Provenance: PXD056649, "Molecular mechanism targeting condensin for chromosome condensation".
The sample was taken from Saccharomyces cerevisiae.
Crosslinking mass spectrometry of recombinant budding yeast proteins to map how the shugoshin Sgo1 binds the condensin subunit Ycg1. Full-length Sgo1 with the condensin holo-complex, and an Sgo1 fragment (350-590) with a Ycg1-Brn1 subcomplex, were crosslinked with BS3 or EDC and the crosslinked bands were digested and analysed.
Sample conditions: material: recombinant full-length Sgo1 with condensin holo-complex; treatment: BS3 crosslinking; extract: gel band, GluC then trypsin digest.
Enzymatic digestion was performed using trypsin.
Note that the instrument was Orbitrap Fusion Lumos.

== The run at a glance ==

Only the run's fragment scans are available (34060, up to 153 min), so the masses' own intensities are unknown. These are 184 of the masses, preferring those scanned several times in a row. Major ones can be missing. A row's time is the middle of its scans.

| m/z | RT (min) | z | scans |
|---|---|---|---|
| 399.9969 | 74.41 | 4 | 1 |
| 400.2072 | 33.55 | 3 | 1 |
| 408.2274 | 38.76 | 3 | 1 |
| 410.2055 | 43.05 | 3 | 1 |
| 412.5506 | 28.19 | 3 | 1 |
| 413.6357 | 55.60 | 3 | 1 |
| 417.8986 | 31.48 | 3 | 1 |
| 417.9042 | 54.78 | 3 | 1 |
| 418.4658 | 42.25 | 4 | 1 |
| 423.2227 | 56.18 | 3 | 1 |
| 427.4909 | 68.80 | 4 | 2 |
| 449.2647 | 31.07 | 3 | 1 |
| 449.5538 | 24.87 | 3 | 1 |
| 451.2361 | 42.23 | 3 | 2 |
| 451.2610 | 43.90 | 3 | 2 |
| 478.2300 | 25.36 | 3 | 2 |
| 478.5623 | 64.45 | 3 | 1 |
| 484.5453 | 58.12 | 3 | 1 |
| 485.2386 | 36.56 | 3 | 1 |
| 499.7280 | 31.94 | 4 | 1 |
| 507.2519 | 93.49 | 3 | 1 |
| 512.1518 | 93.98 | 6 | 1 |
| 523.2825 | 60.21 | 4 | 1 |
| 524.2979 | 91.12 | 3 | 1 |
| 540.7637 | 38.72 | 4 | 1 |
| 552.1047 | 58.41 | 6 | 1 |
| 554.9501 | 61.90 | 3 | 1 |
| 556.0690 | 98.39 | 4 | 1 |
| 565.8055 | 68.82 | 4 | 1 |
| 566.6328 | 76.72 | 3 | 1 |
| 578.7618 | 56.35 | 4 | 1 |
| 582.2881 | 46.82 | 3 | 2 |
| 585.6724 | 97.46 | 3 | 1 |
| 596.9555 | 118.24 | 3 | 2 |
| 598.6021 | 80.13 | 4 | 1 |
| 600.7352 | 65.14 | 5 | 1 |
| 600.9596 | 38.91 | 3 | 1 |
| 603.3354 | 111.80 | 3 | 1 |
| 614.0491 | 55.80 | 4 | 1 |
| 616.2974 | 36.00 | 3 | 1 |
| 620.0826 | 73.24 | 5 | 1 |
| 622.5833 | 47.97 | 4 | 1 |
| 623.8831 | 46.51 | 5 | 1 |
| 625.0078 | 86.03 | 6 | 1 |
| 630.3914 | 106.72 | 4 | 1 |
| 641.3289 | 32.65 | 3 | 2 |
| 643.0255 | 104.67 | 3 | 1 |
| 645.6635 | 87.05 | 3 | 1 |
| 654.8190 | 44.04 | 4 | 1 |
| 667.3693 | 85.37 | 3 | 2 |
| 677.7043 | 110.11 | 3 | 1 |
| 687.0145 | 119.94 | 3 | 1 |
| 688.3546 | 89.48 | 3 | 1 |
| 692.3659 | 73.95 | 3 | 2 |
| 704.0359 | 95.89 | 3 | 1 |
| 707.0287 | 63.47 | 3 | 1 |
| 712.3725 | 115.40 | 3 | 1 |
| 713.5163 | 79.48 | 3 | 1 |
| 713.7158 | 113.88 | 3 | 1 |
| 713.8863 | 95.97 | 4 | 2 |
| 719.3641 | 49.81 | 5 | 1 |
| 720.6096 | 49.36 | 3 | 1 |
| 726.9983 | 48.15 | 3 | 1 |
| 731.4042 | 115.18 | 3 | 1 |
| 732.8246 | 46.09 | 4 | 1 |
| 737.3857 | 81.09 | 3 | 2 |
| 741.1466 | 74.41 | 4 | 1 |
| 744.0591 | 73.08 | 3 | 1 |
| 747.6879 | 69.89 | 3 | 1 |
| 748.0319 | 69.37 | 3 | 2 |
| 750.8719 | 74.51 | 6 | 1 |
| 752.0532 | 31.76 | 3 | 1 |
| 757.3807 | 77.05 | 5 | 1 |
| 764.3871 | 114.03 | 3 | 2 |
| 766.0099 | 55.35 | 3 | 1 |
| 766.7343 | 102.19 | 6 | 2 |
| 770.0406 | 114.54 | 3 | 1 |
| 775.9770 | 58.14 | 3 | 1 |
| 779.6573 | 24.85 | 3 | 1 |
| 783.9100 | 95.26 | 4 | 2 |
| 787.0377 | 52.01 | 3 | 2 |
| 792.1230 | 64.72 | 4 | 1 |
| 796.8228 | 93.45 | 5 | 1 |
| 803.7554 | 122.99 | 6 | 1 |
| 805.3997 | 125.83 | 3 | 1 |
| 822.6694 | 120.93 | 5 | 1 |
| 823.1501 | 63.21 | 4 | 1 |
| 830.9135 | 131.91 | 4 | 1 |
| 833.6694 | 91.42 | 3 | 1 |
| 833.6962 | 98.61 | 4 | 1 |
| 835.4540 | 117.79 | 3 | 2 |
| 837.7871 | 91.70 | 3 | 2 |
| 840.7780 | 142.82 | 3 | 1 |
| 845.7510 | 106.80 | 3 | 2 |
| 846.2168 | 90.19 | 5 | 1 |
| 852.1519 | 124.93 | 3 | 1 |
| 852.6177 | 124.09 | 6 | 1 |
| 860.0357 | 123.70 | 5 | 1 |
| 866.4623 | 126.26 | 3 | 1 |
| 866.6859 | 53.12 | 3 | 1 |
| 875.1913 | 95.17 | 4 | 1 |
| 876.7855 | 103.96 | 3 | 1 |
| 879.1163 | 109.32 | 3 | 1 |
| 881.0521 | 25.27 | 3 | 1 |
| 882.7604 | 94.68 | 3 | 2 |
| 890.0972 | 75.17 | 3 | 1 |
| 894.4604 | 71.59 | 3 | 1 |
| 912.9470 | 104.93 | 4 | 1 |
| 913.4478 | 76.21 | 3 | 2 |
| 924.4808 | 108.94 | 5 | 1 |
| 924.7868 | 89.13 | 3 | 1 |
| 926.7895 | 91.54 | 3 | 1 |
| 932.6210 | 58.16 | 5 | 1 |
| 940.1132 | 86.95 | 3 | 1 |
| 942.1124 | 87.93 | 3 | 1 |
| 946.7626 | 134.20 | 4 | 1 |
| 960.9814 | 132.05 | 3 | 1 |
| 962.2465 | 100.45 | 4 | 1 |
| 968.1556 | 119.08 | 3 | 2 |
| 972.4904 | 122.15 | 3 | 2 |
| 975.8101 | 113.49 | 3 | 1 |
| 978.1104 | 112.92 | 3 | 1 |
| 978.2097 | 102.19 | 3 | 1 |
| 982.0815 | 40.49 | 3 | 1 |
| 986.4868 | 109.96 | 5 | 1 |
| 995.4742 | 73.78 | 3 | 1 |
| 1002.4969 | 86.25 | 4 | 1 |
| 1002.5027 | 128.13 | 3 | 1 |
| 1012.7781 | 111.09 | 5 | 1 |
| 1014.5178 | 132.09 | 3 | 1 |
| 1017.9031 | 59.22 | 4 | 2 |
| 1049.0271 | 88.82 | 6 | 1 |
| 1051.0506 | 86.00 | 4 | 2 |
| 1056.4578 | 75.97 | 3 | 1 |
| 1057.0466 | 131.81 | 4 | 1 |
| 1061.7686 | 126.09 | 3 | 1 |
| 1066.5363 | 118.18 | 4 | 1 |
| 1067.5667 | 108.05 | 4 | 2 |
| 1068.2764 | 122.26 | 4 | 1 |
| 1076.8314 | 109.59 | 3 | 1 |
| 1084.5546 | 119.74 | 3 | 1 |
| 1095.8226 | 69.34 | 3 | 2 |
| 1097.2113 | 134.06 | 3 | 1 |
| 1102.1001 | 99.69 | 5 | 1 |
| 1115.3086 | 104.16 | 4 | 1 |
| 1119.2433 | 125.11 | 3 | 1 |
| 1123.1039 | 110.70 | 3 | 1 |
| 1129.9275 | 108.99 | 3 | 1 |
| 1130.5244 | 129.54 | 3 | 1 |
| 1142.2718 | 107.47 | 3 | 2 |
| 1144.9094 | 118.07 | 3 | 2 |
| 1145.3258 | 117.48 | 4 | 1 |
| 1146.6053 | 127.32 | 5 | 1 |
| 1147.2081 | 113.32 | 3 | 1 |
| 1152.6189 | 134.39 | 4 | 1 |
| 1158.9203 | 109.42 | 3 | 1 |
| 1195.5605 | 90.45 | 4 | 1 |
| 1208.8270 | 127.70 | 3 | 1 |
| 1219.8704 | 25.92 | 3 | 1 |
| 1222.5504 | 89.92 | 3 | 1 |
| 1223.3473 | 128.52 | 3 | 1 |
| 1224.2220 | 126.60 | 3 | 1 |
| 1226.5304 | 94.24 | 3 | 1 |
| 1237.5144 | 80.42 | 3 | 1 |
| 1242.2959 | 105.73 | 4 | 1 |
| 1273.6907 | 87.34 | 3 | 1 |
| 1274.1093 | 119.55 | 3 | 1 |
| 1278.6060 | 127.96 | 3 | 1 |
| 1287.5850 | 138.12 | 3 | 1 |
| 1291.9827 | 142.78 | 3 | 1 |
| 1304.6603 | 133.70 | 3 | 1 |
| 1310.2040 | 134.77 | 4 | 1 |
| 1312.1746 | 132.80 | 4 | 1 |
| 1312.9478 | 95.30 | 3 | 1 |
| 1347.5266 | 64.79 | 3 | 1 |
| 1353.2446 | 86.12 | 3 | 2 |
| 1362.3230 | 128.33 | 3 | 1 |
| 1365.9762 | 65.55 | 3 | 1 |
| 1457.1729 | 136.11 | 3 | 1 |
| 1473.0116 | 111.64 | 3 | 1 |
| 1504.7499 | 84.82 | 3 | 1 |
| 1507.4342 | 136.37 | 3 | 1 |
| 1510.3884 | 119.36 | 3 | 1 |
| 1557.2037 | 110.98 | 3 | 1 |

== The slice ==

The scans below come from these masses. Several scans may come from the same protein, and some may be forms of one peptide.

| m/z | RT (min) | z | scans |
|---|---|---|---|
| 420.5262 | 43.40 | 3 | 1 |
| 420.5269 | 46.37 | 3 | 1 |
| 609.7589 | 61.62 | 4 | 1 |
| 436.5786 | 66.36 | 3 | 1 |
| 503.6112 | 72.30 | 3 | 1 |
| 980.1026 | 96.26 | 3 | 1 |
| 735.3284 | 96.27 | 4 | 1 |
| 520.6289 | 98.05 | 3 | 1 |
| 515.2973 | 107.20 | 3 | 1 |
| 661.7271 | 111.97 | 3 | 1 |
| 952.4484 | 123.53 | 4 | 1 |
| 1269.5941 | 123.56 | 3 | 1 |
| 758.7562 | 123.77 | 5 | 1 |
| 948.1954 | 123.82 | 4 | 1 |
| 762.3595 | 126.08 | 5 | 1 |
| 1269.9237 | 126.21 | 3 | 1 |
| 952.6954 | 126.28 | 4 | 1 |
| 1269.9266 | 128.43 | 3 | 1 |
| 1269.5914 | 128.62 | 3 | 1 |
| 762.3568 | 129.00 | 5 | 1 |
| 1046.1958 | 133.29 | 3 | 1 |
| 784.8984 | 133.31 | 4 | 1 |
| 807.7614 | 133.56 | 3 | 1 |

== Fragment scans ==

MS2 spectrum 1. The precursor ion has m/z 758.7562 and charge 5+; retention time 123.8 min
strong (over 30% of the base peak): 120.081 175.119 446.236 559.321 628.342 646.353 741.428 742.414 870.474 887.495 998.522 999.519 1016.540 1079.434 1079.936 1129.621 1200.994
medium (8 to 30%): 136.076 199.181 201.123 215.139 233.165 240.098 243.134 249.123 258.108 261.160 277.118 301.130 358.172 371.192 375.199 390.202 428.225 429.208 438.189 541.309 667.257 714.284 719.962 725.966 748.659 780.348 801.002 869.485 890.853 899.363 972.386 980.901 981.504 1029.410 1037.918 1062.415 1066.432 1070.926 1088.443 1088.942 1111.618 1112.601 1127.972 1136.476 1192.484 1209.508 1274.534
Best hit: no reliable match

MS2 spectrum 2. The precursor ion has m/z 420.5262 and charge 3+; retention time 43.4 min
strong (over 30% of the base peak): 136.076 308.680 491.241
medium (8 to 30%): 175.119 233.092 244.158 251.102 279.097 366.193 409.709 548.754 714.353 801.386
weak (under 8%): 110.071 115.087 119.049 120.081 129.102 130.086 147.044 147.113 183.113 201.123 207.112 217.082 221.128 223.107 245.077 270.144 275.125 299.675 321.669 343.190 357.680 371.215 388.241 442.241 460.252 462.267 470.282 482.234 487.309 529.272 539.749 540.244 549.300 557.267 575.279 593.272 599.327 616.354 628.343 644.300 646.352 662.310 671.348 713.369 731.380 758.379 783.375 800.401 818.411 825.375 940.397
Best hit: YDYSDEVGRR
Confidence: 99%
Source protein: Condensin complex subunit 3 (YCG1, Q06680)
Identified fragments: 136.076 imm(Y) | 175.119 y(1) | 217.082 internal-DE-CO | 244.158 y(4) 2+ | 245.077 internal-DE | 251.102 a(2) | 279.097 b(2) | 299.675 y(5)-H2O 2+ | 308.680 y(5) 2+ | 357.680 y(6)-NH3 2+ | 366.193 y(6) 2+ | 371.215 y(3)-NH3 | 388.241 y(3) | 409.709 y(7) 2+ | 442.241 internal-EVGR | 470.282 y(4)-NH3 | 482.234 y(8)-H2O 2+ | 487.309 y(4) | 491.241 y(8) 2+ | 539.749 y(9)-H2O 2+ | 540.244 y(9)-NH3 2+ | 548.754 y(9) 2+ | 599.327 y(5)-NH3 | 616.354 y(5) | 713.369 y(6)-H2O | 714.353 y(6)-NH3 | 731.380 y(6) | 800.401 y(7)-H2O | 801.386 y(7)-NH3 | 818.411 y(7)

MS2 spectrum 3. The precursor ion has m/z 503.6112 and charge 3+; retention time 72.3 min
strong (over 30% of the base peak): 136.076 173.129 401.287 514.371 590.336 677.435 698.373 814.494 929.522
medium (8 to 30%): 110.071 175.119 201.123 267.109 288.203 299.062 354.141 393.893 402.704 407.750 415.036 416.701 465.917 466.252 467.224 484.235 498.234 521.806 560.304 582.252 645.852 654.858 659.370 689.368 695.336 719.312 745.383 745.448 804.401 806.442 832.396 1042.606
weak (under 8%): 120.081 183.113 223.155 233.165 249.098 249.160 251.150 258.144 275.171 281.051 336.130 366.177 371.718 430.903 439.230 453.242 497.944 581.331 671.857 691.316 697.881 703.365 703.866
Best hit: LSEHLN[+0.9840]HYILLR
Confidence: 99%
Source protein: Condensin complex subunit 3 (YCG1, Q06680)
Identified fragments: 110.071 imm(H) | 136.076 imm(Y) | 173.129 a(2) | 175.119 y(1) | 183.113 b(2)-H2O | 201.123 b(2) | 223.155 internal-HL-CO | 249.098 internal-EH-H2O | 251.150 internal-HL | 267.109 internal-EH | 288.203 y(2) | 336.130 internal-SEH-H2O | 354.141 internal-SEH | 366.177 internal-HLN[+0.9840] | 393.893 y(9) 3+ | 401.287 y(3) | 407.750 y(6) 2+ | 416.701 b(7) 2+ | 439.230 a(4) | 465.917 y(11) 3+ | 466.252 y(11) 3+ M+1 | 467.224 b(4) | 498.234 b(8) 2+ | 514.371 y(4) | 521.806 y(8) 2+ | 590.336 y(9) 2+ | 645.852 y(10)-H2O 2+ | 654.858 y(10) 2+ | 677.435 y(5) | 689.368 y(11)-H2O 2+ | 695.336 b(6) | 698.373 y(11) 2+ | 804.401 a(7) | 814.494 y(6) | 832.396 b(7) | 929.522 y(7) | 1042.606 y(8)

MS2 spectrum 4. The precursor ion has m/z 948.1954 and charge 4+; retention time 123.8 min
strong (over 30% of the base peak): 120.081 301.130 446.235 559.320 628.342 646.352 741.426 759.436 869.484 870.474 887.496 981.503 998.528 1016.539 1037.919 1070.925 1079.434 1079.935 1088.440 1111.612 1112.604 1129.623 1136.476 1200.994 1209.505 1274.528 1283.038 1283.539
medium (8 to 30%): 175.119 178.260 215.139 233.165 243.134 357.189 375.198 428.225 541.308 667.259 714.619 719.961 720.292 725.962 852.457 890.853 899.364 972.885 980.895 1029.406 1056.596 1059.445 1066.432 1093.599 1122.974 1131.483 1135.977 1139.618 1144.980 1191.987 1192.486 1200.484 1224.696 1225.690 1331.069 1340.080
Best hit: not identified

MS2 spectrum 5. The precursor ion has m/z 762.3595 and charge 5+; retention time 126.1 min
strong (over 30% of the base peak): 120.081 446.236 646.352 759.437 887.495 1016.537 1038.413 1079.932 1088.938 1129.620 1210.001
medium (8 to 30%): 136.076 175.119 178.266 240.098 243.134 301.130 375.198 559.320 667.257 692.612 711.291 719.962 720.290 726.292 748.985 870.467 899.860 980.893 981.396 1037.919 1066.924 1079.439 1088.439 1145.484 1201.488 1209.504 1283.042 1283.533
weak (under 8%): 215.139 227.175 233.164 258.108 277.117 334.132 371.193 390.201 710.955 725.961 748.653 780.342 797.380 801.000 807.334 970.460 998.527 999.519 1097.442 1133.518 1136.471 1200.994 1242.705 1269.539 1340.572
Best hit: YHHNDISN[+0.9840]DSQSHFDYNTLEFIIEQLSIAAER
Confidence: 70%
Alternative assignments: YHHNDISNDSQ[+0.9840]SHFDYNTLEFIIEQLSIAAER 15%; YHHNDISNDSQSHFDYNTLEFIIEQLSIAAER as its M+1 isotope 5%
Source protein: Condensin complex subunit 3 (YCG1, Q06680)
Identified fragments, taking the likeliest candidate: 120.081 imm(F) | 136.076 imm(Y) | 175.119 y(1) | 215.139 internal-TL | 227.175 internal-II | 240.098 internal-EQ-H2O | 243.134 internal-LE | 258.108 internal-EQ | 277.117 internal-EF | 301.130 b(2) | 334.132 b(5) 2+ | 371.193 internal-IEQ | 375.198 y(3) | 390.201 internal-LEF | 446.236 y(4) | 559.320 y(5) | 646.352 y(6) | 667.257 b(5) | 692.612 b(17) 3+ | 726.292 b(18) 3+ | 759.437 y(7) | 780.342 b(6) | 870.467 y(8)-NH3 | 887.495 y(8) | 899.860 b(15) 2+ | 981.396 b(16) 2+ | 998.527 y(9)-H2O | 999.519 y(9)-NH3 | 1016.537 y(9) | 1038.413 b(17) 2+ | 1079.932 b(18)-H2O 2+ | 1088.938 b(18) 2+ | 1129.620 y(10) | 1136.471 b(19)-H2O 2+ | 1145.484 b(19) 2+ | 1200.994 b(20)-H2O 2+ | 1201.488 b(20)-NH3 2+ | 1210.001 b(20) 2+ | 1242.705 y(11) | 1283.533 b(21) 2+

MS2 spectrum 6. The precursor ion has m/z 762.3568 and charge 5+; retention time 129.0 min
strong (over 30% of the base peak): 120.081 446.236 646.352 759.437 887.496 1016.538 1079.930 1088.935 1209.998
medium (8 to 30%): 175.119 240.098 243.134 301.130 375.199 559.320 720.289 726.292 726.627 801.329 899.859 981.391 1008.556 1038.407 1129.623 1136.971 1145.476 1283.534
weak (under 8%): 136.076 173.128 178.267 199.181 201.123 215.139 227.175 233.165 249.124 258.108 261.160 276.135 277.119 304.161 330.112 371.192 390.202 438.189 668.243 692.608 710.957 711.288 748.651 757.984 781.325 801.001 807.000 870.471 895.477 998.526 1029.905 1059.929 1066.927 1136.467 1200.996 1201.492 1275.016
Best hit: YHHN[+0.9840]DISNDSQSHFDYNTLEFIIEQLSIAAER
Confidence: 95%
Source protein: Condensin complex subunit 3 (YCG1, Q06680)
Identified fragments: 120.081 imm(F) | 136.076 imm(Y) | 173.128 internal-IS-CO | 175.119 y(1) | 199.181 internal-II-CO | 201.123 internal-IS | 215.139 internal-TL | 227.175 internal-II | 233.165 internal-FI-CO | 240.098 internal-EQ-H2O | 243.134 internal-LE | 249.124 internal-EF-CO | 258.108 internal-EQ | 261.160 internal-FI | 277.119 internal-EF | 301.130 b(2) | 304.161 y(2) | 371.192 internal-IEQ | 375.199 y(3) | 390.202 internal-LEF | 438.189 b(3) | 446.236 y(4) | 559.320 y(5) | 646.352 y(6) | 668.243 b(5) | 692.608 b(17) 3+ | 726.292 b(18) 3+ | 726.627 b(18) 3+ M+1 | 759.437 y(7) | 781.325 b(6) | 807.000 b(20) 3+ | 870.471 y(8)-NH3 | 887.496 y(8) | 899.859 b(15) 2+ | 981.391 b(16) 2+ | 998.526 y(9)-H2O | 1016.538 y(9) | 1029.905 b(17)-NH3 2+ | 1038.407 b(17) 2+ | 1079.930 b(18)-H2O 2+ | 1088.935 b(18) 2+ | 1129.623 y(10) | 1136.467 b(19)-H2O 2+ | 1136.971 b(19)-NH3 2+ | 1145.476 b(19) 2+ | 1200.996 b(20)-H2O 2+ | 1201.492 b(20)-NH3 2+ | 1209.998 b(20) 2+ | 1275.016 b(21)-NH3 2+ | 1283.534 b(21) 2+

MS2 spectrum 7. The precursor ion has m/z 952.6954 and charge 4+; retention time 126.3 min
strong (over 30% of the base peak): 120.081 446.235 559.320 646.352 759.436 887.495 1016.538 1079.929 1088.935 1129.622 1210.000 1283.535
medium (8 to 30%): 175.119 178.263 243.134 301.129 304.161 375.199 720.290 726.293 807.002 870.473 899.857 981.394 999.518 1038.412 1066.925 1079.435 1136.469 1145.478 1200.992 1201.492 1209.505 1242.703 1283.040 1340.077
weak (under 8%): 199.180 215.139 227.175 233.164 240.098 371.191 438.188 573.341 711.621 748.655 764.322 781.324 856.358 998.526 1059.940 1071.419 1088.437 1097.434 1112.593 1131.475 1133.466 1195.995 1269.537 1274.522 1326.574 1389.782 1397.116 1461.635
Same neutral mass as scan 6, in a different charge state, but 3 min earlier. Recurring here: scan 6's y(3), y(4), y(5), y(6), y(7), y(8), y(9) and y(10).
Best hit: YHHN[+0.9840]DISNDSQSHFDYNTLEFIIEQLSIAAER
Confidence: 75%
Alternative assignments: YHHNDISN[+0.9840]DSQSHFDYNTLEFIIEQLSIAAER 15%
Positional isomers that this scan does not fully resolve.
Source protein: Condensin complex subunit 3 (YCG1, Q06680)
Identified fragments, taking the likeliest candidate: 120.081 imm(F) | 175.119 y(1) | 199.180 internal-II-CO | 215.139 internal-TL | 227.175 internal-II | 243.134 internal-LE | 301.129 b(2) | 304.161 y(2) | 371.191 internal-IEQ | 375.199 y(3) | 438.188 b(3) | 446.235 y(4) | 559.320 y(5) | 646.352 y(6) | 726.293 b(18) 3+ | 759.436 y(7) | 781.324 b(6) | 807.002 b(20) 3+ | 870.473 y(8)-NH3 | 887.495 y(8) | 899.857 b(15) 2+ | 981.394 b(16) 2+ | 998.526 y(9)-H2O | 999.518 y(9)-NH3 | 1016.538 y(9) | 1038.412 b(17) 2+ | 1079.929 b(18)-H2O 2+ | 1088.935 b(18) 2+ | 1097.434 b(9) | 1112.593 y(10)-NH3 | 1129.622 y(10) | 1136.469 b(19)-H2O 2+ | 1145.478 b(19) 2+ | 1200.992 b(20)-H2O 2+ | 1201.492 b(20)-NH3 2+ | 1210.000 b(20) 2+ | 1242.703 y(11) | 1274.522 b(21)-H2O 2+ | 1283.535 b(21) 2+ | 1340.077 b(22) 2+ | 1389.782 y(12)

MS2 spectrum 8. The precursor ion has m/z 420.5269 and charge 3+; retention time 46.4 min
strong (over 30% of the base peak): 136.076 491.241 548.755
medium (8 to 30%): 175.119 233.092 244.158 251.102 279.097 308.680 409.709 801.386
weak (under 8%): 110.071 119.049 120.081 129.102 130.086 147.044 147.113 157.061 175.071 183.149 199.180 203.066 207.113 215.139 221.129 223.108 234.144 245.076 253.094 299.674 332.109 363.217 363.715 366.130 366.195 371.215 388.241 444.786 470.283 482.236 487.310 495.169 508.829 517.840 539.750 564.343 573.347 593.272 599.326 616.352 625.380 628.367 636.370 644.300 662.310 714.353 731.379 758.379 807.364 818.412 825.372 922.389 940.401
The same precursor as scan 2, but 3 min later. The peaks in common include that scan's y(5), y(5) 2+, y(6), y(6) 2+, y(7), y(7) 2+, y(8) 2+ and y(9) 2+.
Best hit: YDYSDEVGRR
Confidence: 99%
Source protein: Condensin complex subunit 3 (YCG1, Q06680)
Identified fragments: 136.076 imm(Y) | 175.071 internal-SD-CO | 175.119 y(1) | 203.066 internal-SD | 244.158 y(4) 2+ | 245.076 internal-DE | 251.102 a(2) | 279.097 b(2) | 299.674 y(5)-H2O 2+ | 308.680 y(5) 2+ | 332.109 internal-SDE | 366.130 internal-DYS | 366.195 y(6) 2+ | 371.215 y(3)-NH3 | 388.241 y(3) | 409.709 y(7) 2+ | 470.283 y(4)-NH3 | 482.236 y(8)-H2O 2+ | 487.310 y(4) | 491.241 y(8) 2+ | 495.169 internal-YSDE | 539.750 y(9)-H2O 2+ | 548.755 y(9) 2+ | 599.326 y(5)-NH3 | 616.352 y(5) | 714.353 y(6)-NH3 | 731.379 y(6) | 801.386 y(7)-NH3 | 818.412 y(7)

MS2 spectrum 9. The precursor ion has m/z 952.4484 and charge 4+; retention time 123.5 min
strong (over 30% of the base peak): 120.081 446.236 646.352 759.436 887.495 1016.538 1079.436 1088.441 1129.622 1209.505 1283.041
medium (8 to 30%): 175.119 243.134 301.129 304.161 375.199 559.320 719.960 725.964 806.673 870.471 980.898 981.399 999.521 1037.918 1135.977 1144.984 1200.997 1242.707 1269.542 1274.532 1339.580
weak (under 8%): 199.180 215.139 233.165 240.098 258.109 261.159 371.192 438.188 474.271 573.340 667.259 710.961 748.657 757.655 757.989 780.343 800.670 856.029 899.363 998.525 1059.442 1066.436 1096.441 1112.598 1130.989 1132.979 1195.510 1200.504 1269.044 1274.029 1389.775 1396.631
Against scan 6, the neutral mass is about 0.98 Da lighter. Recurring here: that scan's y(3), y(4), y(5), y(6), y(7), y(8), y(9) and y(10). Shifted by that mass, divided by the ion's charge: scan 6's b(5) to 667.259, b(6) to 780.343, b(15) 2+ to 899.363, b(16) 2+ to 980.898, b(17) 2+ to 1037.918.
Best hit: YHHNDISNDSQSHFDYNTLEFIIEQLSIAAER
Confidence: 99%
Source protein: Condensin complex subunit 3 (YCG1, Q06680)
Identified fragments: 120.081 imm(F) | 175.119 y(1) | 215.139 internal-TL | 233.165 internal-FI-CO | 240.098 internal-EQ-H2O | 243.134 internal-LE | 258.109 internal-EQ | 261.159 internal-FI | 301.129 b(2) | 304.161 y(2) | 371.192 internal-IEQ | 375.199 y(3) | 438.188 b(3) | 446.236 y(4) | 559.320 y(5) | 646.352 y(6) | 667.259 b(5) | 725.964 b(18) 3+ | 759.436 y(7) | 780.343 b(6) | 806.673 b(20) 3+ | 870.471 y(8)-NH3 | 887.495 y(8) | 899.363 b(15) 2+ | 980.898 b(16) 2+ | 981.399 b(16) 2+ M+1 | 998.525 y(9)-H2O | 999.521 y(9)-H2O M+1 | 1016.538 y(9) | 1037.918 b(17) 2+ | 1088.441 b(18) 2+ | 1096.441 b(9) | 1112.598 y(10)-NH3 | 1129.622 y(10) | 1135.977 b(19)-H2O 2+ | 1144.984 b(19) 2+ | 1200.504 b(20)-H2O 2+ | 1200.997 b(20)-NH3 2+ | 1209.505 b(20) 2+ | 1242.707 y(11) | 1274.029 b(21)-H2O 2+ | 1274.532 b(21)-NH3 2+ | 1283.041 b(21) 2+ | 1339.580 b(22) 2+ | 1389.775 y(12)

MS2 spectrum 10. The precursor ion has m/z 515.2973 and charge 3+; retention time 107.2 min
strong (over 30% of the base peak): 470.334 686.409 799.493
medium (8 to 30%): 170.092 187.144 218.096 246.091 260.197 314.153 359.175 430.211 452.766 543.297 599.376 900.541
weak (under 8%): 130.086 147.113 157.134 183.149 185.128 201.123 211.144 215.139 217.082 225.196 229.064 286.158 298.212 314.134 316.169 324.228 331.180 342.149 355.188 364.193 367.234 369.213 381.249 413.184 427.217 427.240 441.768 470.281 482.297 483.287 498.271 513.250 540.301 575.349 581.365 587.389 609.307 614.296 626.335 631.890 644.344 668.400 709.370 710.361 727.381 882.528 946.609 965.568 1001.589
Best hit: NMLALTTLSEPLIK
Confidence: 99%
Source protein: Condensin complex subunit 3 (YCG1, Q06680)
Identified fragments: 130.086 y(1)-NH3 | 147.113 y(1) | 157.134 internal-LA-CO | 183.149 internal-PL-CO | 185.128 internal-LA | 187.144 y(3) 2+ | 201.123 internal-LS | 211.144 internal-PL | 215.139 internal-LT | 217.082 internal-SE | 218.096 a(2) | 229.064 b(2)-NH3 | 246.091 b(2) | 260.197 y(2) | 298.212 internal-LAL | 314.134 internal-SEP | 316.169 internal-MLA | 324.228 internal-PLI | 331.180 a(3) | 342.149 b(3)-NH3 | 359.175 b(3) | 413.184 b(4)-NH3 | 427.217 internal-LSEP | 430.211 b(4) | 441.768 y(8)-H2O 2+ | 470.334 y(4) | 543.297 b(5) | 581.365 y(5)-H2O | 599.376 y(5) | 626.335 b(6)-H2O | 644.344 b(6) | 668.400 y(6)-H2O | 686.409 y(6) | 727.381 b(7)-H2O | 799.493 y(7) | 882.528 y(8)-H2O | 900.541 y(8) | 1001.589 y(9)

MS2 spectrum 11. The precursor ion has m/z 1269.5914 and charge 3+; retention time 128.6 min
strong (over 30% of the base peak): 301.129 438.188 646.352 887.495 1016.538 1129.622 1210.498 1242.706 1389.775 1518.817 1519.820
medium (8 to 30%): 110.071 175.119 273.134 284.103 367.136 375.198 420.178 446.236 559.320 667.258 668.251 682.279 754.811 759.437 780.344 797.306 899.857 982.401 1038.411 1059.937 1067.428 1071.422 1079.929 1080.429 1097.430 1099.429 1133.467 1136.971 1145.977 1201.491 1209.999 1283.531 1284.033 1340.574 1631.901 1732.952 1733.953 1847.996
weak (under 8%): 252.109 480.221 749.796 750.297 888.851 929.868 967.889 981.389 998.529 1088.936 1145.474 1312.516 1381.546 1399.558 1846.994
Same neutral mass as scan 9, in a different charge state, but 5 min later. The peaks in common include that scan's y(5), y(6), y(7), y(8), y(9), y(10), y(11) and y(12).
Best hit: YHHNDISNDSQSHFDYNTLEFIIEQLSIAAER
Confidence: 99%
Source protein: Condensin complex subunit 3 (YCG1, Q06680)
Identified fragments: 110.071 imm(H) | 175.119 y(1) | 252.109 internal-HN | 273.134 a(2) | 301.129 b(2) | 367.136 internal-HND | 375.198 y(3) | 420.178 b(3)-H2O | 438.188 b(3) | 446.236 y(4) | 480.221 internal-HNDI | 559.320 y(5) | 646.352 y(6) | 667.258 b(5) | 759.437 y(7) | 780.344 b(6) | 887.495 y(8) | 998.529 y(9)-H2O | 1016.538 y(9) | 1079.929 b(18)-NH3 2+ | 1080.429 b(18)-NH3 2+ M+1 | 1129.622 y(10) | 1242.706 y(11) | 1381.546 b(12)-NH3 | 1389.775 y(12) | 1518.817 y(13) | 1519.820 y(13) M+1 | 1631.901 y(14) | 1732.952 y(15) | 1733.953 y(15) M+1 | 1846.994 y(16) | 1847.996 y(16) M+1

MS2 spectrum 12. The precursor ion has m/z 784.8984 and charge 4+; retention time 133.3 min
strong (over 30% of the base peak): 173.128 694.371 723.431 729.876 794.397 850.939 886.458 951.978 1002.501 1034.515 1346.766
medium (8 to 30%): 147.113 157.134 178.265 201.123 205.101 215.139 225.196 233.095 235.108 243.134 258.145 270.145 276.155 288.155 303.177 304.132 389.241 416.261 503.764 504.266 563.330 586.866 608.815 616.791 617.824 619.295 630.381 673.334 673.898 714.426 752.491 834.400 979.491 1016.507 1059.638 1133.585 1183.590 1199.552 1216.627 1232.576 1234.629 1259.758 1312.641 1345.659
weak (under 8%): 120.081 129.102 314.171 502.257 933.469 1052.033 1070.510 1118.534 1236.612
Best hit: SLSINEKDFVTMAIEIINDIRDDDIEK
Confidence: 99%
Source protein: Condensin complex subunit 3 (YCG1, Q06680)
Identified fragments: 120.081 imm(F) | 129.102 y(1)-H2O | 147.113 y(1) | 173.128 a(2) | 201.123 b(2) | 205.101 internal-TM-CO | 215.139 internal-IE-CO | 233.095 internal-TM | 243.134 internal-IE | 258.145 y(2)-H2O | 270.145 b(3)-H2O | 276.155 y(2) | 288.155 b(3) | 304.132 internal-TMA | 314.171 internal-AIE | 389.241 y(3) | 502.257 y(8) 2+ | 504.266 y(4) | 608.815 b(11)-H2O 2+ | 616.791 y(10) 2+ | 617.824 b(11) 2+ | 619.295 y(5) | 673.334 y(11) 2+ | 729.876 y(12) 2+ | 794.397 y(13) 2+ | 850.939 y(14) 2+ | 886.458 y(15) 2+ | 951.978 y(16) 2+ | 979.491 y(25) 3+ | 1002.501 y(17) 2+ | 1016.507 b(9)-H2O | 1034.515 b(9) | 1052.033 y(18) 2+ | 1118.534 y(9) | 1133.585 b(10) | 1216.627 b(11)-H2O | 1232.576 y(10) | 1234.629 b(11) | 1345.659 y(11)

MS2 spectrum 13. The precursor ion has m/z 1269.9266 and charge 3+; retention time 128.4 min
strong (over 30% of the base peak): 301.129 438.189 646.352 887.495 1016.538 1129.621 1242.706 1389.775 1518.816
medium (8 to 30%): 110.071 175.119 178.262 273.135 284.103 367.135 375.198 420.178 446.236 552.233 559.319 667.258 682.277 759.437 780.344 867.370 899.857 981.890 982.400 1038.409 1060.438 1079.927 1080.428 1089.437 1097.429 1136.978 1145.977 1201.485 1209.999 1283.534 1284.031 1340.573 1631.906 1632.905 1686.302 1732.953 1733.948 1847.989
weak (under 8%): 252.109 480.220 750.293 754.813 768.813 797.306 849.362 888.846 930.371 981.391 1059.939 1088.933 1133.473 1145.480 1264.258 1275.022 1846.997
The same neutral mass as scan 6, in a different charge state. A modification may sit on another residue here, which would move the fragments between the two sites. Shared peaks include scan 6's y(3), y(4), y(5), y(6), y(7), y(8), y(9) and y(10).
Best hit: YHHNDISN[+0.9840]DSQSHFDYNTLEFIIEQLSIAAER
Confidence: 98%
Source protein: Condensin complex subunit 3 (YCG1, Q06680)
Identified fragments: 110.071 imm(H) | 175.119 y(1) | 252.109 internal-HN | 273.135 a(2) | 301.129 b(2) | 367.135 internal-HND | 375.198 y(3) | 420.178 b(3)-H2O | 438.189 b(3) | 446.236 y(4) | 480.220 internal-HNDI | 552.233 b(4) | 559.319 y(5) | 646.352 y(6) | 667.258 b(5) | 759.437 y(7) | 768.813 b(13) 2+ | 780.344 b(6) | 849.362 b(7)-H2O | 867.370 b(7) | 887.495 y(8) | 899.857 b(15) 2+ | 981.391 b(16) 2+ | 981.890 b(16) 2+ M+1 | 982.400 b(8) | 1016.538 y(9) | 1038.409 b(17) 2+ | 1079.927 b(18)-H2O 2+ | 1080.428 b(18)-NH3 2+ | 1088.933 b(18) 2+ | 1089.437 b(18) 2+ M+1 | 1097.429 b(9) | 1129.621 y(10) | 1145.480 b(19) 2+ | 1145.977 b(19) 2+ M+1 | 1201.485 b(20)-NH3 2+ | 1209.999 b(20) 2+ | 1242.706 y(11) | 1264.258 parent-NH3 3+ | 1275.022 b(21)-NH3 2+ | 1283.534 b(21) 2+ | 1284.031 b(21) 2+ M+1 | 1389.775 y(12) | 1518.816 y(13) | 1631.906 y(14) | 1632.905 y(14) M+1 | 1732.953 y(15) | 1733.948 y(15) M+1 | 1846.997 y(16) | 1847.989 y(16) M+1

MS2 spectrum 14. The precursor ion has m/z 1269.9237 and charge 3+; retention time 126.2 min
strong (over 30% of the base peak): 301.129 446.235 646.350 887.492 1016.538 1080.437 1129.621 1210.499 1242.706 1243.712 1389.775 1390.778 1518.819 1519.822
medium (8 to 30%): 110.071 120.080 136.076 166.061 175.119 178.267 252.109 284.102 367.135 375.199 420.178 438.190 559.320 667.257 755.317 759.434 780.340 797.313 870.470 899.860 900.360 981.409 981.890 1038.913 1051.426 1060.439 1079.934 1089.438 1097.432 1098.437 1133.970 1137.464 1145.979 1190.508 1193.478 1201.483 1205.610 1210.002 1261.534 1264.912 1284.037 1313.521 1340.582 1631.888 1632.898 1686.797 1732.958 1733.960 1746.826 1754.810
The same neutral mass as scan 6, in a different charge state, but 3 min earlier. A modification may sit on another residue here, which would move the fragments between the two sites. Recurring here: that scan's y(3), y(4), y(5), y(6), y(7), y(8), y(9) and y(10).
Best hit: YHHNDISN[+0.9840]DSQSHFDYNTLEFIIEQLSIAAER
Confidence: 75%
Alternative assignments: YHHNDISNDSQ[+0.9840]SHFDYNTLEFIIEQLSIAAER 10%; another sequence or form 15%
Positional isomers that this scan does not fully resolve.
Source protein: Condensin complex subunit 3 (YCG1, Q06680)
Identified fragments, taking the likeliest candidate: 110.071 imm(H) | 120.080 imm(F) | 136.076 imm(Y) | 175.119 y(1) | 252.109 internal-HN | 301.129 b(2) | 367.135 internal-HND | 375.199 y(3) | 420.178 b(3)-H2O | 438.190 b(3) | 446.235 y(4) | 559.320 y(5) | 646.350 y(6) | 667.257 b(5) | 759.434 y(7) | 780.340 b(6) | 870.470 y(8)-NH3 | 887.492 y(8) | 899.860 b(15) 2+ | 900.360 b(15) 2+ M+1 | 1016.538 y(9) | 1079.934 b(18)-H2O 2+ | 1080.437 b(18)-NH3 2+ | 1097.432 b(9) | 1098.437 b(9) M+1 | 1129.621 y(10) | 1201.483 b(20)-NH3 2+ | 1210.002 b(20) 2+ | 1210.499 b(20) 2+ M+1 | 1242.706 y(11) | 1243.712 y(11) M+1 | 1389.775 y(12) | 1390.778 y(12) M+1 | 1518.819 y(13) | 1519.822 y(13) M+1 | 1631.888 y(14) | 1632.898 y(14) M+1 | 1732.958 y(15) | 1733.960 y(15) M+1

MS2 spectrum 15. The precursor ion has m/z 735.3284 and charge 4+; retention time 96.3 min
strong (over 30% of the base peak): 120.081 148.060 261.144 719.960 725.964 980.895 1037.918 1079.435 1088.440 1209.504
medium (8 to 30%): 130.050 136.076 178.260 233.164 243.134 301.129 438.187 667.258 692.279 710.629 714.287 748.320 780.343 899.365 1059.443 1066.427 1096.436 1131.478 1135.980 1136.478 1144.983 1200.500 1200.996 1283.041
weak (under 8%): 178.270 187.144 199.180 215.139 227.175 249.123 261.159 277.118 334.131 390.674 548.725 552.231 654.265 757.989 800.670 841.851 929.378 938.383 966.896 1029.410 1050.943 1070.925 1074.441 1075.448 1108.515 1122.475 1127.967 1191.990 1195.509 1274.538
Against scan 11, the neutral mass is about 868.47 Da lighter. Shared peaks include that scan's b(2), b(3), b(5) and b(6).
Best hit: YHHNDISNDSQSHFDYNTLEFIIE
Confidence: 99%
Source protein: Condensin complex subunit 3 (YCG1, Q06680)
Identified fragments: 120.081 imm(F) | 130.050 y(1)-H2O | 136.076 imm(Y) | 148.060 y(1) | 187.144 internal-TL-CO | 199.180 internal-II-CO | 215.139 internal-TL | 227.175 internal-II | 233.164 internal-FI-CO | 243.134 y(2)-H2O | 249.123 internal-EF-CO | 261.144 y(2) | 261.159 internal-FI | 277.118 internal-EF | 301.129 b(2) | 334.131 b(5) 2+ | 390.674 b(6) 2+ | 438.187 b(3) | 548.725 b(9) 2+ | 552.231 b(4) | 654.265 b(16) 3+ | 667.258 b(5) | 692.279 b(17) 3+ | 725.964 b(18) 3+ | 780.343 b(6) | 841.851 b(14) 2+ | 899.365 b(15) 2+ | 980.895 b(16) 2+ | 1029.410 b(17)-NH3 2+ | 1037.918 b(17) 2+ | 1088.440 b(18) 2+ | 1096.436 b(9) | 1135.980 b(19)-H2O 2+ | 1136.478 b(19)-NH3 2+ | 1144.983 b(19) 2+ | 1200.500 b(20)-H2O 2+ | 1200.996 b(20)-NH3 2+ | 1209.504 b(20) 2+ | 1283.041 b(21) 2+

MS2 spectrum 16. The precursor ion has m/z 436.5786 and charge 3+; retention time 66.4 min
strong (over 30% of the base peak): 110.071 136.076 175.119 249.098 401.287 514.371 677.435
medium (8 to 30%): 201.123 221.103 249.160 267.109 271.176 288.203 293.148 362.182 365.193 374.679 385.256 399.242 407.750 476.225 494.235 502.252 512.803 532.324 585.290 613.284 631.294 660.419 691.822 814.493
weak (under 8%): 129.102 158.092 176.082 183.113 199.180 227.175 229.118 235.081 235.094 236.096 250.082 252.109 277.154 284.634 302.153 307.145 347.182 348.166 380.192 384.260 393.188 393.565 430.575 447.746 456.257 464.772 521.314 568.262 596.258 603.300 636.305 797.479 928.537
Against scan 3, this peptide measures about 201.10 Da lighter. Shared peaks include that scan's y(1), y(2), y(3), y(4), y(5), y(6) and y(6) 2+. Moved by the same mass: scan 3's b(6) to 494.235 (b(4) here), b(7) to 631.294 (b(5) here).
Best hit: EHLNHYILLR
Confidence: 99%
Source protein: Condensin complex subunit 3 (YCG1, Q06680)
Identified fragments: 110.071 imm(H) | 136.076 imm(Y) | 158.092 y(1)-NH3 | 175.119 y(1) | 199.180 internal-IL-CO | 227.175 internal-IL | 249.098 b(2)-H2O | 249.160 internal-YI-CO | 252.109 internal-NH | 267.109 b(2) | 271.176 y(2)-NH3 | 277.154 internal-YI | 288.203 y(2) | 307.145 b(5)-H2O 2+ | 362.182 b(3)-H2O | 365.193 internal-HLN | 380.192 b(3) | 384.260 y(3)-NH3 | 393.565 y(9) 3+ | 401.287 y(3) | 407.750 y(6) 2+ | 430.575 parent-H2O 3+ | 456.257 y(7)-NH3 2+ | 464.772 y(7) 2+ | 476.225 b(4)-H2O | 494.235 b(4) | 502.252 b(8)-NH3 2+ | 512.803 y(8)-NH3 2+ | 514.371 y(4) | 521.314 y(8) 2+ | 603.300 a(5) | 613.284 b(5)-H2O | 631.294 b(5) | 677.435 y(5) | 814.493 y(6) | 928.537 y(7)

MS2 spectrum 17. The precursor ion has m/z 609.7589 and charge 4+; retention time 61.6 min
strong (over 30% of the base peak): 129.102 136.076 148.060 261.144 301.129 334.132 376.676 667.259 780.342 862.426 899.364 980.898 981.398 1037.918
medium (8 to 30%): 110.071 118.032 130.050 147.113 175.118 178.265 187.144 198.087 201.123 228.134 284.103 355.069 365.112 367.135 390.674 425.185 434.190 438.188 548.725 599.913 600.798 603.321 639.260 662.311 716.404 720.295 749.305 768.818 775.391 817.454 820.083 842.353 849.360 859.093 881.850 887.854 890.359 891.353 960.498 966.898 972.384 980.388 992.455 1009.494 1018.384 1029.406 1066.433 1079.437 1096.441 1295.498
Relative to scan 15, the neutral mass is about 502.28 Da lighter. Recurring here: that scan's b(6) 2+, b(9), b(9) 2+, b(15) 2+, b(16) 2+, b(17) 2+, y(1) and y(2).
Best hit: YHHNDISNDSQSHFDYNTLE
Confidence: 99%
Source protein: Condensin complex subunit 3 (YCG1, Q06680)
Identified fragments: 110.071 imm(H) | 130.050 y(1)-H2O | 136.076 imm(Y) | 148.060 y(1) | 201.123 internal-IS | 261.144 y(2) | 301.129 b(2) | 334.132 b(5) 2+ | 367.135 internal-HND | 390.674 b(6) 2+ | 425.185 b(7)-H2O 2+ | 434.190 b(7) 2+ | 438.188 b(3) | 548.725 b(9) 2+ | 599.913 b(15) 3+ | 639.260 a(5) | 667.259 b(5) | 780.342 b(6) | 849.360 b(7)-H2O | 890.359 b(15)-H2O 2+ | 899.364 b(15) 2+ | 972.384 b(16)-NH3 2+ | 980.898 b(16) 2+ | 981.398 b(16) 2+ M+1 | 1029.406 b(17)-NH3 2+ | 1037.918 b(17) 2+ | 1096.441 b(9)

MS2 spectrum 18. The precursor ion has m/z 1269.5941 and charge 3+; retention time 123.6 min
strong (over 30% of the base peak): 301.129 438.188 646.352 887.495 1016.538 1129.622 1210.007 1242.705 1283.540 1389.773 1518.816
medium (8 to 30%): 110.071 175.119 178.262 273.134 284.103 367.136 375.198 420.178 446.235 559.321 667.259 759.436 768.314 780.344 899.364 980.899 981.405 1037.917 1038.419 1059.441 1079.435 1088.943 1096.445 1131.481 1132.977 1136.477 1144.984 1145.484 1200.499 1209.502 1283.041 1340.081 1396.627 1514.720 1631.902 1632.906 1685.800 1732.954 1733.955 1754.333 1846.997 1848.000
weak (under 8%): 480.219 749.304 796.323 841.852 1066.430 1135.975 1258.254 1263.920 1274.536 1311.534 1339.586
The same neutral mass as scan 9, at another charge and at about the same time. Shared peaks include that scan's y(5), y(6), y(7), y(8), y(9), y(10), y(11) and y(12).
Best hit: YHHNDISNDSQSHFDYNTLEFIIEQLSIAAER
Confidence: 99%
Source protein: Condensin complex subunit 3 (YCG1, Q06680)
Identified fragments: 110.071 imm(H) | 175.119 y(1) | 273.134 a(2) | 301.129 b(2) | 367.136 internal-HND | 375.198 y(3) | 420.178 b(3)-H2O | 438.188 b(3) | 446.235 y(4) | 480.219 internal-HNDI | 559.321 y(5) | 646.352 y(6) | 667.259 b(5) | 759.436 y(7) | 768.314 b(13) 2+ | 780.344 b(6) | 841.852 b(14) 2+ | 887.495 y(8) | 899.364 b(15) 2+ | 980.899 b(16) 2+ | 981.405 b(16) 2+ M+1 | 1016.538 y(9) | 1037.917 b(17) 2+ | 1038.419 b(17) 2+ M+1 | 1096.445 b(9) | 1129.622 y(10) | 1135.975 b(19)-H2O 2+ | 1136.477 b(19)-NH3 2+ | 1144.984 b(19) 2+ | 1145.484 b(19) 2+ M+1 | 1200.499 b(20)-H2O 2+ | 1209.502 b(20) 2+ | 1210.007 b(20) 2+ M+1 | 1242.705 y(11) | 1263.920 parent-NH3 3+ | 1274.536 b(21)-NH3 2+ | 1283.041 b(21) 2+ | 1283.540 a(11) | 1311.534 b(11) | 1339.586 b(22) 2+ | 1340.081 b(22) 2+ M+1 | 1389.773 y(12) | 1518.816 y(13) | 1631.902 y(14) | 1632.906 y(14) M+1 | 1732.954 y(15) | 1733.955 y(15) M+1 | 1846.997 y(16) | 1848.000 y(16) M+1

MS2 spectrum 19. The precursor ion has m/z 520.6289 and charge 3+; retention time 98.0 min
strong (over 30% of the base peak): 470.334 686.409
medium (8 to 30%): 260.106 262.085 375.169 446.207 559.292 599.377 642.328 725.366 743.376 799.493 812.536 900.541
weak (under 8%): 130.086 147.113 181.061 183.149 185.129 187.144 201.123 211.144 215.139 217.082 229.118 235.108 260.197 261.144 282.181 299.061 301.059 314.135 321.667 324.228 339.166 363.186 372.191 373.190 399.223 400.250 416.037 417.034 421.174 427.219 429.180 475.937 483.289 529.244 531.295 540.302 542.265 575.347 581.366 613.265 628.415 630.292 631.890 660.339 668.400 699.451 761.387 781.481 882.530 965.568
Relative to scan 10, the neutral mass is about 15.99 Da heavier. Recurring here: scan 10's y(1), y(2), y(3) 2+, y(4), y(5), y(6), y(7) and y(8). Shifted by that mass: scan 10's b(2) to 262.085, b(3) to 375.169, b(4) to 446.207, b(5) to 559.292, b(6) to 660.339.
Best hit: NM[+15.9949]LALTTLSEPLIK
Confidence: 99%
Source protein: Condensin complex subunit 3 (YCG1, Q06680)
Identified fragments: 130.086 y(1)-NH3 | 147.113 y(1) | 183.149 internal-PL-CO | 185.129 internal-LA | 187.144 y(3) 2+ | 201.123 internal-LS | 211.144 internal-PL | 215.139 internal-LT | 217.082 internal-SE | 260.197 y(2) | 262.085 b(2) | 314.135 internal-SEP | 324.228 internal-PLI | 375.169 b(3) | 400.250 y(7) 2+ | 427.219 internal-LSEP | 429.180 b(4)-NH3 | 446.207 b(4) | 470.334 y(4) | 531.295 a(5) | 542.265 b(5)-NH3 | 559.292 b(5) | 581.366 y(5)-H2O | 599.377 y(5) | 642.328 b(6)-H2O | 660.339 b(6) | 668.400 y(6)-H2O | 686.409 y(6) | 743.376 b(7)-H2O | 761.387 b(7) | 781.481 y(7)-H2O | 799.493 y(7) | 882.530 y(8)-H2O | 900.541 y(8)

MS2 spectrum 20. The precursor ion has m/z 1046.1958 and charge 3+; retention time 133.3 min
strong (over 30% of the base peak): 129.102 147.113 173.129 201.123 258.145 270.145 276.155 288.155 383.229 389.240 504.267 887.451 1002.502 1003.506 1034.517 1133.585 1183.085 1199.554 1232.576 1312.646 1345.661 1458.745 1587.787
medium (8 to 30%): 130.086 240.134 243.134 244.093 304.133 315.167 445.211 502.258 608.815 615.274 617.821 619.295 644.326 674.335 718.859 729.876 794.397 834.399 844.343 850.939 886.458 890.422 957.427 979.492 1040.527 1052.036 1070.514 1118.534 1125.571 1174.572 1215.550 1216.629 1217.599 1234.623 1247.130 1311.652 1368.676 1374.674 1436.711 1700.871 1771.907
Same neutral mass as scan 12, in a different charge state and at about the same time. Recurring here: scan 12's y(11), y(12) 2+, y(13) 2+, y(14) 2+, y(15) 2+, y(17) 2+, y(18) 2+ and y(25) 3+.
Best hit: SLSINEKDFVTMAIEIINDIRDDDIEK
Confidence: 99%
Source protein: Condensin complex subunit 3 (YCG1, Q06680)
Identified fragments: 129.102 y(1)-H2O | 130.086 y(1)-NH3 | 147.113 y(1) | 173.129 a(2) | 201.123 b(2) | 243.134 internal-IE | 244.093 internal-NE | 258.145 y(2)-H2O | 270.145 b(3)-H2O | 276.155 y(2) | 288.155 b(3) | 304.133 internal-TMA | 315.167 internal-SIN | 383.229 b(4)-H2O | 389.240 y(3) | 445.211 internal-MAIE | 502.258 y(8) 2+ | 504.267 y(4) | 608.815 b(11)-H2O 2+ | 617.821 b(11) 2+ | 619.295 y(5) | 644.326 b(6) | 674.335 b(12)-H2O 2+ | 718.859 b(13) 2+ | 729.876 y(12) 2+ | 794.397 y(13) 2+ | 850.939 y(14) 2+ | 886.458 y(15) 2+ | 887.451 b(8) | 890.422 y(7) | 979.492 y(25) 3+ | 1002.502 y(17) 2+ | 1003.506 y(8) | 1034.517 b(9) | 1040.527 parent-NH3 3+ | 1052.036 y(18) 2+ | 1118.534 y(9) | 1125.571 y(19) 2+ | 1133.585 b(10) | 1174.572 y(20)-NH3 2+ | 1183.085 y(20) 2+ | 1215.550 y(10)-NH3 | 1216.629 b(11)-H2O | 1217.599 b(11)-NH3 | 1232.576 y(10) | 1234.623 b(11) | 1247.130 y(21) 2+ | 1311.652 y(22) 2+ | 1345.661 y(11) | 1368.676 y(23) 2+ | 1374.674 b(24) 2+ | 1436.711 b(13) | 1458.745 y(12) | 1587.787 y(13) | 1700.871 y(14) | 1771.907 y(15)

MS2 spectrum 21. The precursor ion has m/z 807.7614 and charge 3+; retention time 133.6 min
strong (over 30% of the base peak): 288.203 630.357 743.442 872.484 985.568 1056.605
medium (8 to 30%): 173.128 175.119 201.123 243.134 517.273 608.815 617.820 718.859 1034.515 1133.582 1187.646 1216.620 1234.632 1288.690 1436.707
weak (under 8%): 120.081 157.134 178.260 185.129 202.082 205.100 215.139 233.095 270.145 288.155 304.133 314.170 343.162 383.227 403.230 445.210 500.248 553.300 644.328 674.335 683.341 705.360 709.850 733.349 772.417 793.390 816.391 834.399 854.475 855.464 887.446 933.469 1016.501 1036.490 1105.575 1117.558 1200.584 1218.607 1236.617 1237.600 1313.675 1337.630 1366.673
Relative to scan 12, this peptide measures about 715.30 Da lighter. Shared peaks include that scan's b(2), b(3), b(9), b(10), b(11) and b(11) 2+. Moved by the same mass: that scan's y(9) to 403.230 (y(3) here), y(10) to 517.273 (y(4) here), y(11) to 630.357 (y(5) here).
Best hit: SLSINEKDFVTMAIEIINDIR
Confidence: 99%
Source protein: Condensin complex subunit 3 (YCG1, Q06680)
Identified fragments: 120.081 imm(F) | 157.134 internal-AI-CO | 173.128 a(2) | 175.119 y(1) | 185.129 internal-AI | 201.123 b(2) | 205.100 internal-TM-CO | 215.139 internal-IE-CO | 233.095 internal-TM | 243.134 internal-IE | 270.145 b(3)-H2O | 288.155 b(3) | 288.203 y(2) | 304.133 internal-TMA | 314.170 internal-AIE | 343.162 internal-IND | 383.227 b(4)-H2O | 403.230 y(3) | 445.210 internal-MAIE | 500.248 y(4)-NH3 | 517.273 y(4) | 608.815 b(11)-H2O 2+ | 617.820 b(11) 2+ | 630.357 y(5) | 644.328 b(6) | 674.335 b(12)-H2O 2+ | 683.341 b(12) 2+ | 709.850 b(13)-H2O 2+ | 718.859 b(13) 2+ | 743.442 y(6) | 772.417 b(7) | 854.475 y(7)-H2O | 855.464 y(7)-NH3 | 872.484 y(7) | 887.446 b(8) | 985.568 y(8) | 1016.501 b(9)-H2O | 1034.515 b(9) | 1056.605 y(9) | 1133.582 b(10) | 1187.646 y(10) | 1216.620 b(11)-H2O | 1234.632 b(11) | 1288.690 y(11) | 1436.707 b(13)

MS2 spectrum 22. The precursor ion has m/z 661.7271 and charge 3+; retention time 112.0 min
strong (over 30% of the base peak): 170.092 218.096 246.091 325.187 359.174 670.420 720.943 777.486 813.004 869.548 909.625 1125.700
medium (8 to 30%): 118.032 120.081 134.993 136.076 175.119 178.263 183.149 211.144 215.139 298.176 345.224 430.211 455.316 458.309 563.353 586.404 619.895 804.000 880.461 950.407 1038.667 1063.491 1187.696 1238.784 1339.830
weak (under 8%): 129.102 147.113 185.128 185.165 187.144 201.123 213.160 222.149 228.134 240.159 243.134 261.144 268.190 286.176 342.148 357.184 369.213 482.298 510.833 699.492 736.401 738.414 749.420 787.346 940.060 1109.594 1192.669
Against scan 10, the neutral mass is about 439.29 Da heavier. Recurring here: that scan's b(2), b(3) and b(4). Moved by the same mass: scan 10's y(1) to 586.404 (y(5) here), y(2) to 699.492 (y(6) here), y(4) to 909.625 (y(8) here), y(5) to 1038.667 (y(9) here), y(6) to 1125.700 (y(10) here).
Best hit: NMLALTTLSEPLIKIGIR
Confidence: 99%
Source protein: Condensin complex subunit 3 (YCG1, Q06680)
Identified fragments: 175.119 y(1) | 183.149 internal-PL-CO | 185.128 internal-LA | 187.144 internal-LT-CO | 201.123 internal-LS | 211.144 internal-PL | 215.139 internal-LT | 218.096 a(2) | 246.091 b(2) | 286.176 internal-ALT | 342.148 b(3)-NH3 | 345.224 y(3) | 359.174 b(3) | 430.211 b(4) | 455.316 y(8) 2+ | 458.309 y(4) | 510.833 y(9)-H2O 2+ | 563.353 y(10) 2+ | 586.404 y(5) | 619.895 y(11) 2+ | 670.420 y(12) 2+ | 699.492 y(6) | 720.943 y(13) 2+ | 777.486 y(14) 2+ | 804.000 y(15)-H2O 2+ | 813.004 y(15) 2+ | 869.548 y(16) 2+ | 909.625 y(8) | 1038.667 y(9) | 1125.700 y(10) | 1238.784 y(11) | 1339.830 y(12)

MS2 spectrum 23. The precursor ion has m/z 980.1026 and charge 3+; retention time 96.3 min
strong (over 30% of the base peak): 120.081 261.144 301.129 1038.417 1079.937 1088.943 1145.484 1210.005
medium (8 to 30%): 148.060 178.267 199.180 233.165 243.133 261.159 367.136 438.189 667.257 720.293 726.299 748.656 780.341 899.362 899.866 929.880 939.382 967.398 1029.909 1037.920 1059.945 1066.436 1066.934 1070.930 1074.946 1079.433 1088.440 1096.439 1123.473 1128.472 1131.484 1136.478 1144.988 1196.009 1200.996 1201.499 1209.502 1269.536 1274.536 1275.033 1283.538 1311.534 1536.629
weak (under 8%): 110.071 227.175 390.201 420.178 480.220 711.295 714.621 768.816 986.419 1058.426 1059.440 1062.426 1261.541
The same neutral mass as scan 15, in a different charge state and at about the same time. Recurring here: that scan's b(9), b(15) 2+, b(17) 2+, b(18) 2+, b(19) 2+, b(20) 2+, y(1) and y(2).
Best hit: YHHNDISNDSQSHFDYNTLEFIIE
Confidence: 99%
Source protein: Condensin complex subunit 3 (YCG1, Q06680)
Identified fragments: 110.071 imm(H) | 120.081 imm(F) | 148.060 y(1) | 199.180 internal-II-CO | 227.175 internal-II | 233.165 internal-FI-CO | 243.133 y(2)-H2O | 261.144 y(2) | 261.159 internal-FI | 301.129 b(2) | 367.136 internal-HND | 390.201 internal-LEF | 420.178 b(3)-H2O | 438.189 b(3) | 480.220 internal-HNDI | 667.257 b(5) | 780.341 b(6) | 899.362 b(15) 2+ | 1037.920 b(17) 2+ | 1088.440 b(18) 2+ | 1096.439 b(9) | 1136.478 b(19)-NH3 2+ | 1144.988 b(19) 2+ | 1200.996 b(20)-NH3 2+ | 1201.499 b(20)-NH3 2+ M+1 | 1209.502 b(20) 2+ | 1283.538 a(11) | 1311.534 b(11)

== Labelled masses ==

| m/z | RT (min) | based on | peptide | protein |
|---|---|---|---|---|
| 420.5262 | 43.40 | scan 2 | YDYSDEVGRR | YCG1 |
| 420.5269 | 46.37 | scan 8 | YDYSDEVGRR | YCG1 |
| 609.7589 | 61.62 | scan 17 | YHHNDISNDSQSHFDYNTLE | YCG1 |
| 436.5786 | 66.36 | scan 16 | EHLNHYILLR | YCG1 |
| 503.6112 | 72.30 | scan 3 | LSEHLN[+0.9840]HYILLR | YCG1 |
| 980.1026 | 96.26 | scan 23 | YHHNDISNDSQSHFDYNTLEFIIE | YCG1 |
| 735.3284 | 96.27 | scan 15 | YHHNDISNDSQSHFDYNTLEFIIE | YCG1 |
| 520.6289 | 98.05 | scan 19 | NM[+15.9949]LALTTLSEPLIK | YCG1 |
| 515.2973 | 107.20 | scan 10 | NMLALTTLSEPLIK | YCG1 |
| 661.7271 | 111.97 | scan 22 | NMLALTTLSEPLIKIGIR | YCG1 |
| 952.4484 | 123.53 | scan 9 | YHHNDISNDSQSHFDYNTLEFIIEQLSIAAER | YCG1 |
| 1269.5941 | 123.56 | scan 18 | YHHNDISNDSQSHFDYNTLEFIIEQLSIAAER | YCG1 |
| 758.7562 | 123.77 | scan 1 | unknown | - |
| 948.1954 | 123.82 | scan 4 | unknown | - |
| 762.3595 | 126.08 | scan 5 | YHHNDISN[+0.9840]DSQSHFDYNTLEFIIEQLSIAAER (modification uncertain) | YCG1 |
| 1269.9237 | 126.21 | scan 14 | YHHNDISN[+0.9840]DSQSHFDYNTLEFIIEQLSIAAER (site uncertain) | YCG1 |
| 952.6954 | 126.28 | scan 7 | YHHN[+0.9840]DISNDSQSHFDYNTLEFIIEQLSIAAER (site uncertain) | YCG1 |
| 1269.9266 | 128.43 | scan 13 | YHHNDISN[+0.9840]DSQSHFDYNTLEFIIEQLSIAAER | YCG1 |
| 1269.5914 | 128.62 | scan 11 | YHHNDISNDSQSHFDYNTLEFIIEQLSIAAER | YCG1 |
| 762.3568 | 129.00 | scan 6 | YHHN[+0.9840]DISNDSQSHFDYNTLEFIIEQLSIAAER | YCG1 |
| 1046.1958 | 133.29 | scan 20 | SLSINEKDFVTMAIEIINDIRDDDIEK | YCG1 |
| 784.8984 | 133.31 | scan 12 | SLSINEKDFVTMAIEIINDIRDDDIEK | YCG1 |
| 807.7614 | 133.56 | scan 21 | SLSINEKDFVTMAIEIINDIR | YCG1 |

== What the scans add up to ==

- Scans 2, 3, 5, 6, 7, 8, 9, 10, 11, 12, 13, 14, 15, 16, 17, 18, 19, 20, 21, 22 and 23: 10 peptides of Condensin complex subunit 3 (YCG1, Q06680). These scans cover residues 388-441, 449-466 and 470-496 of its 1035 residues.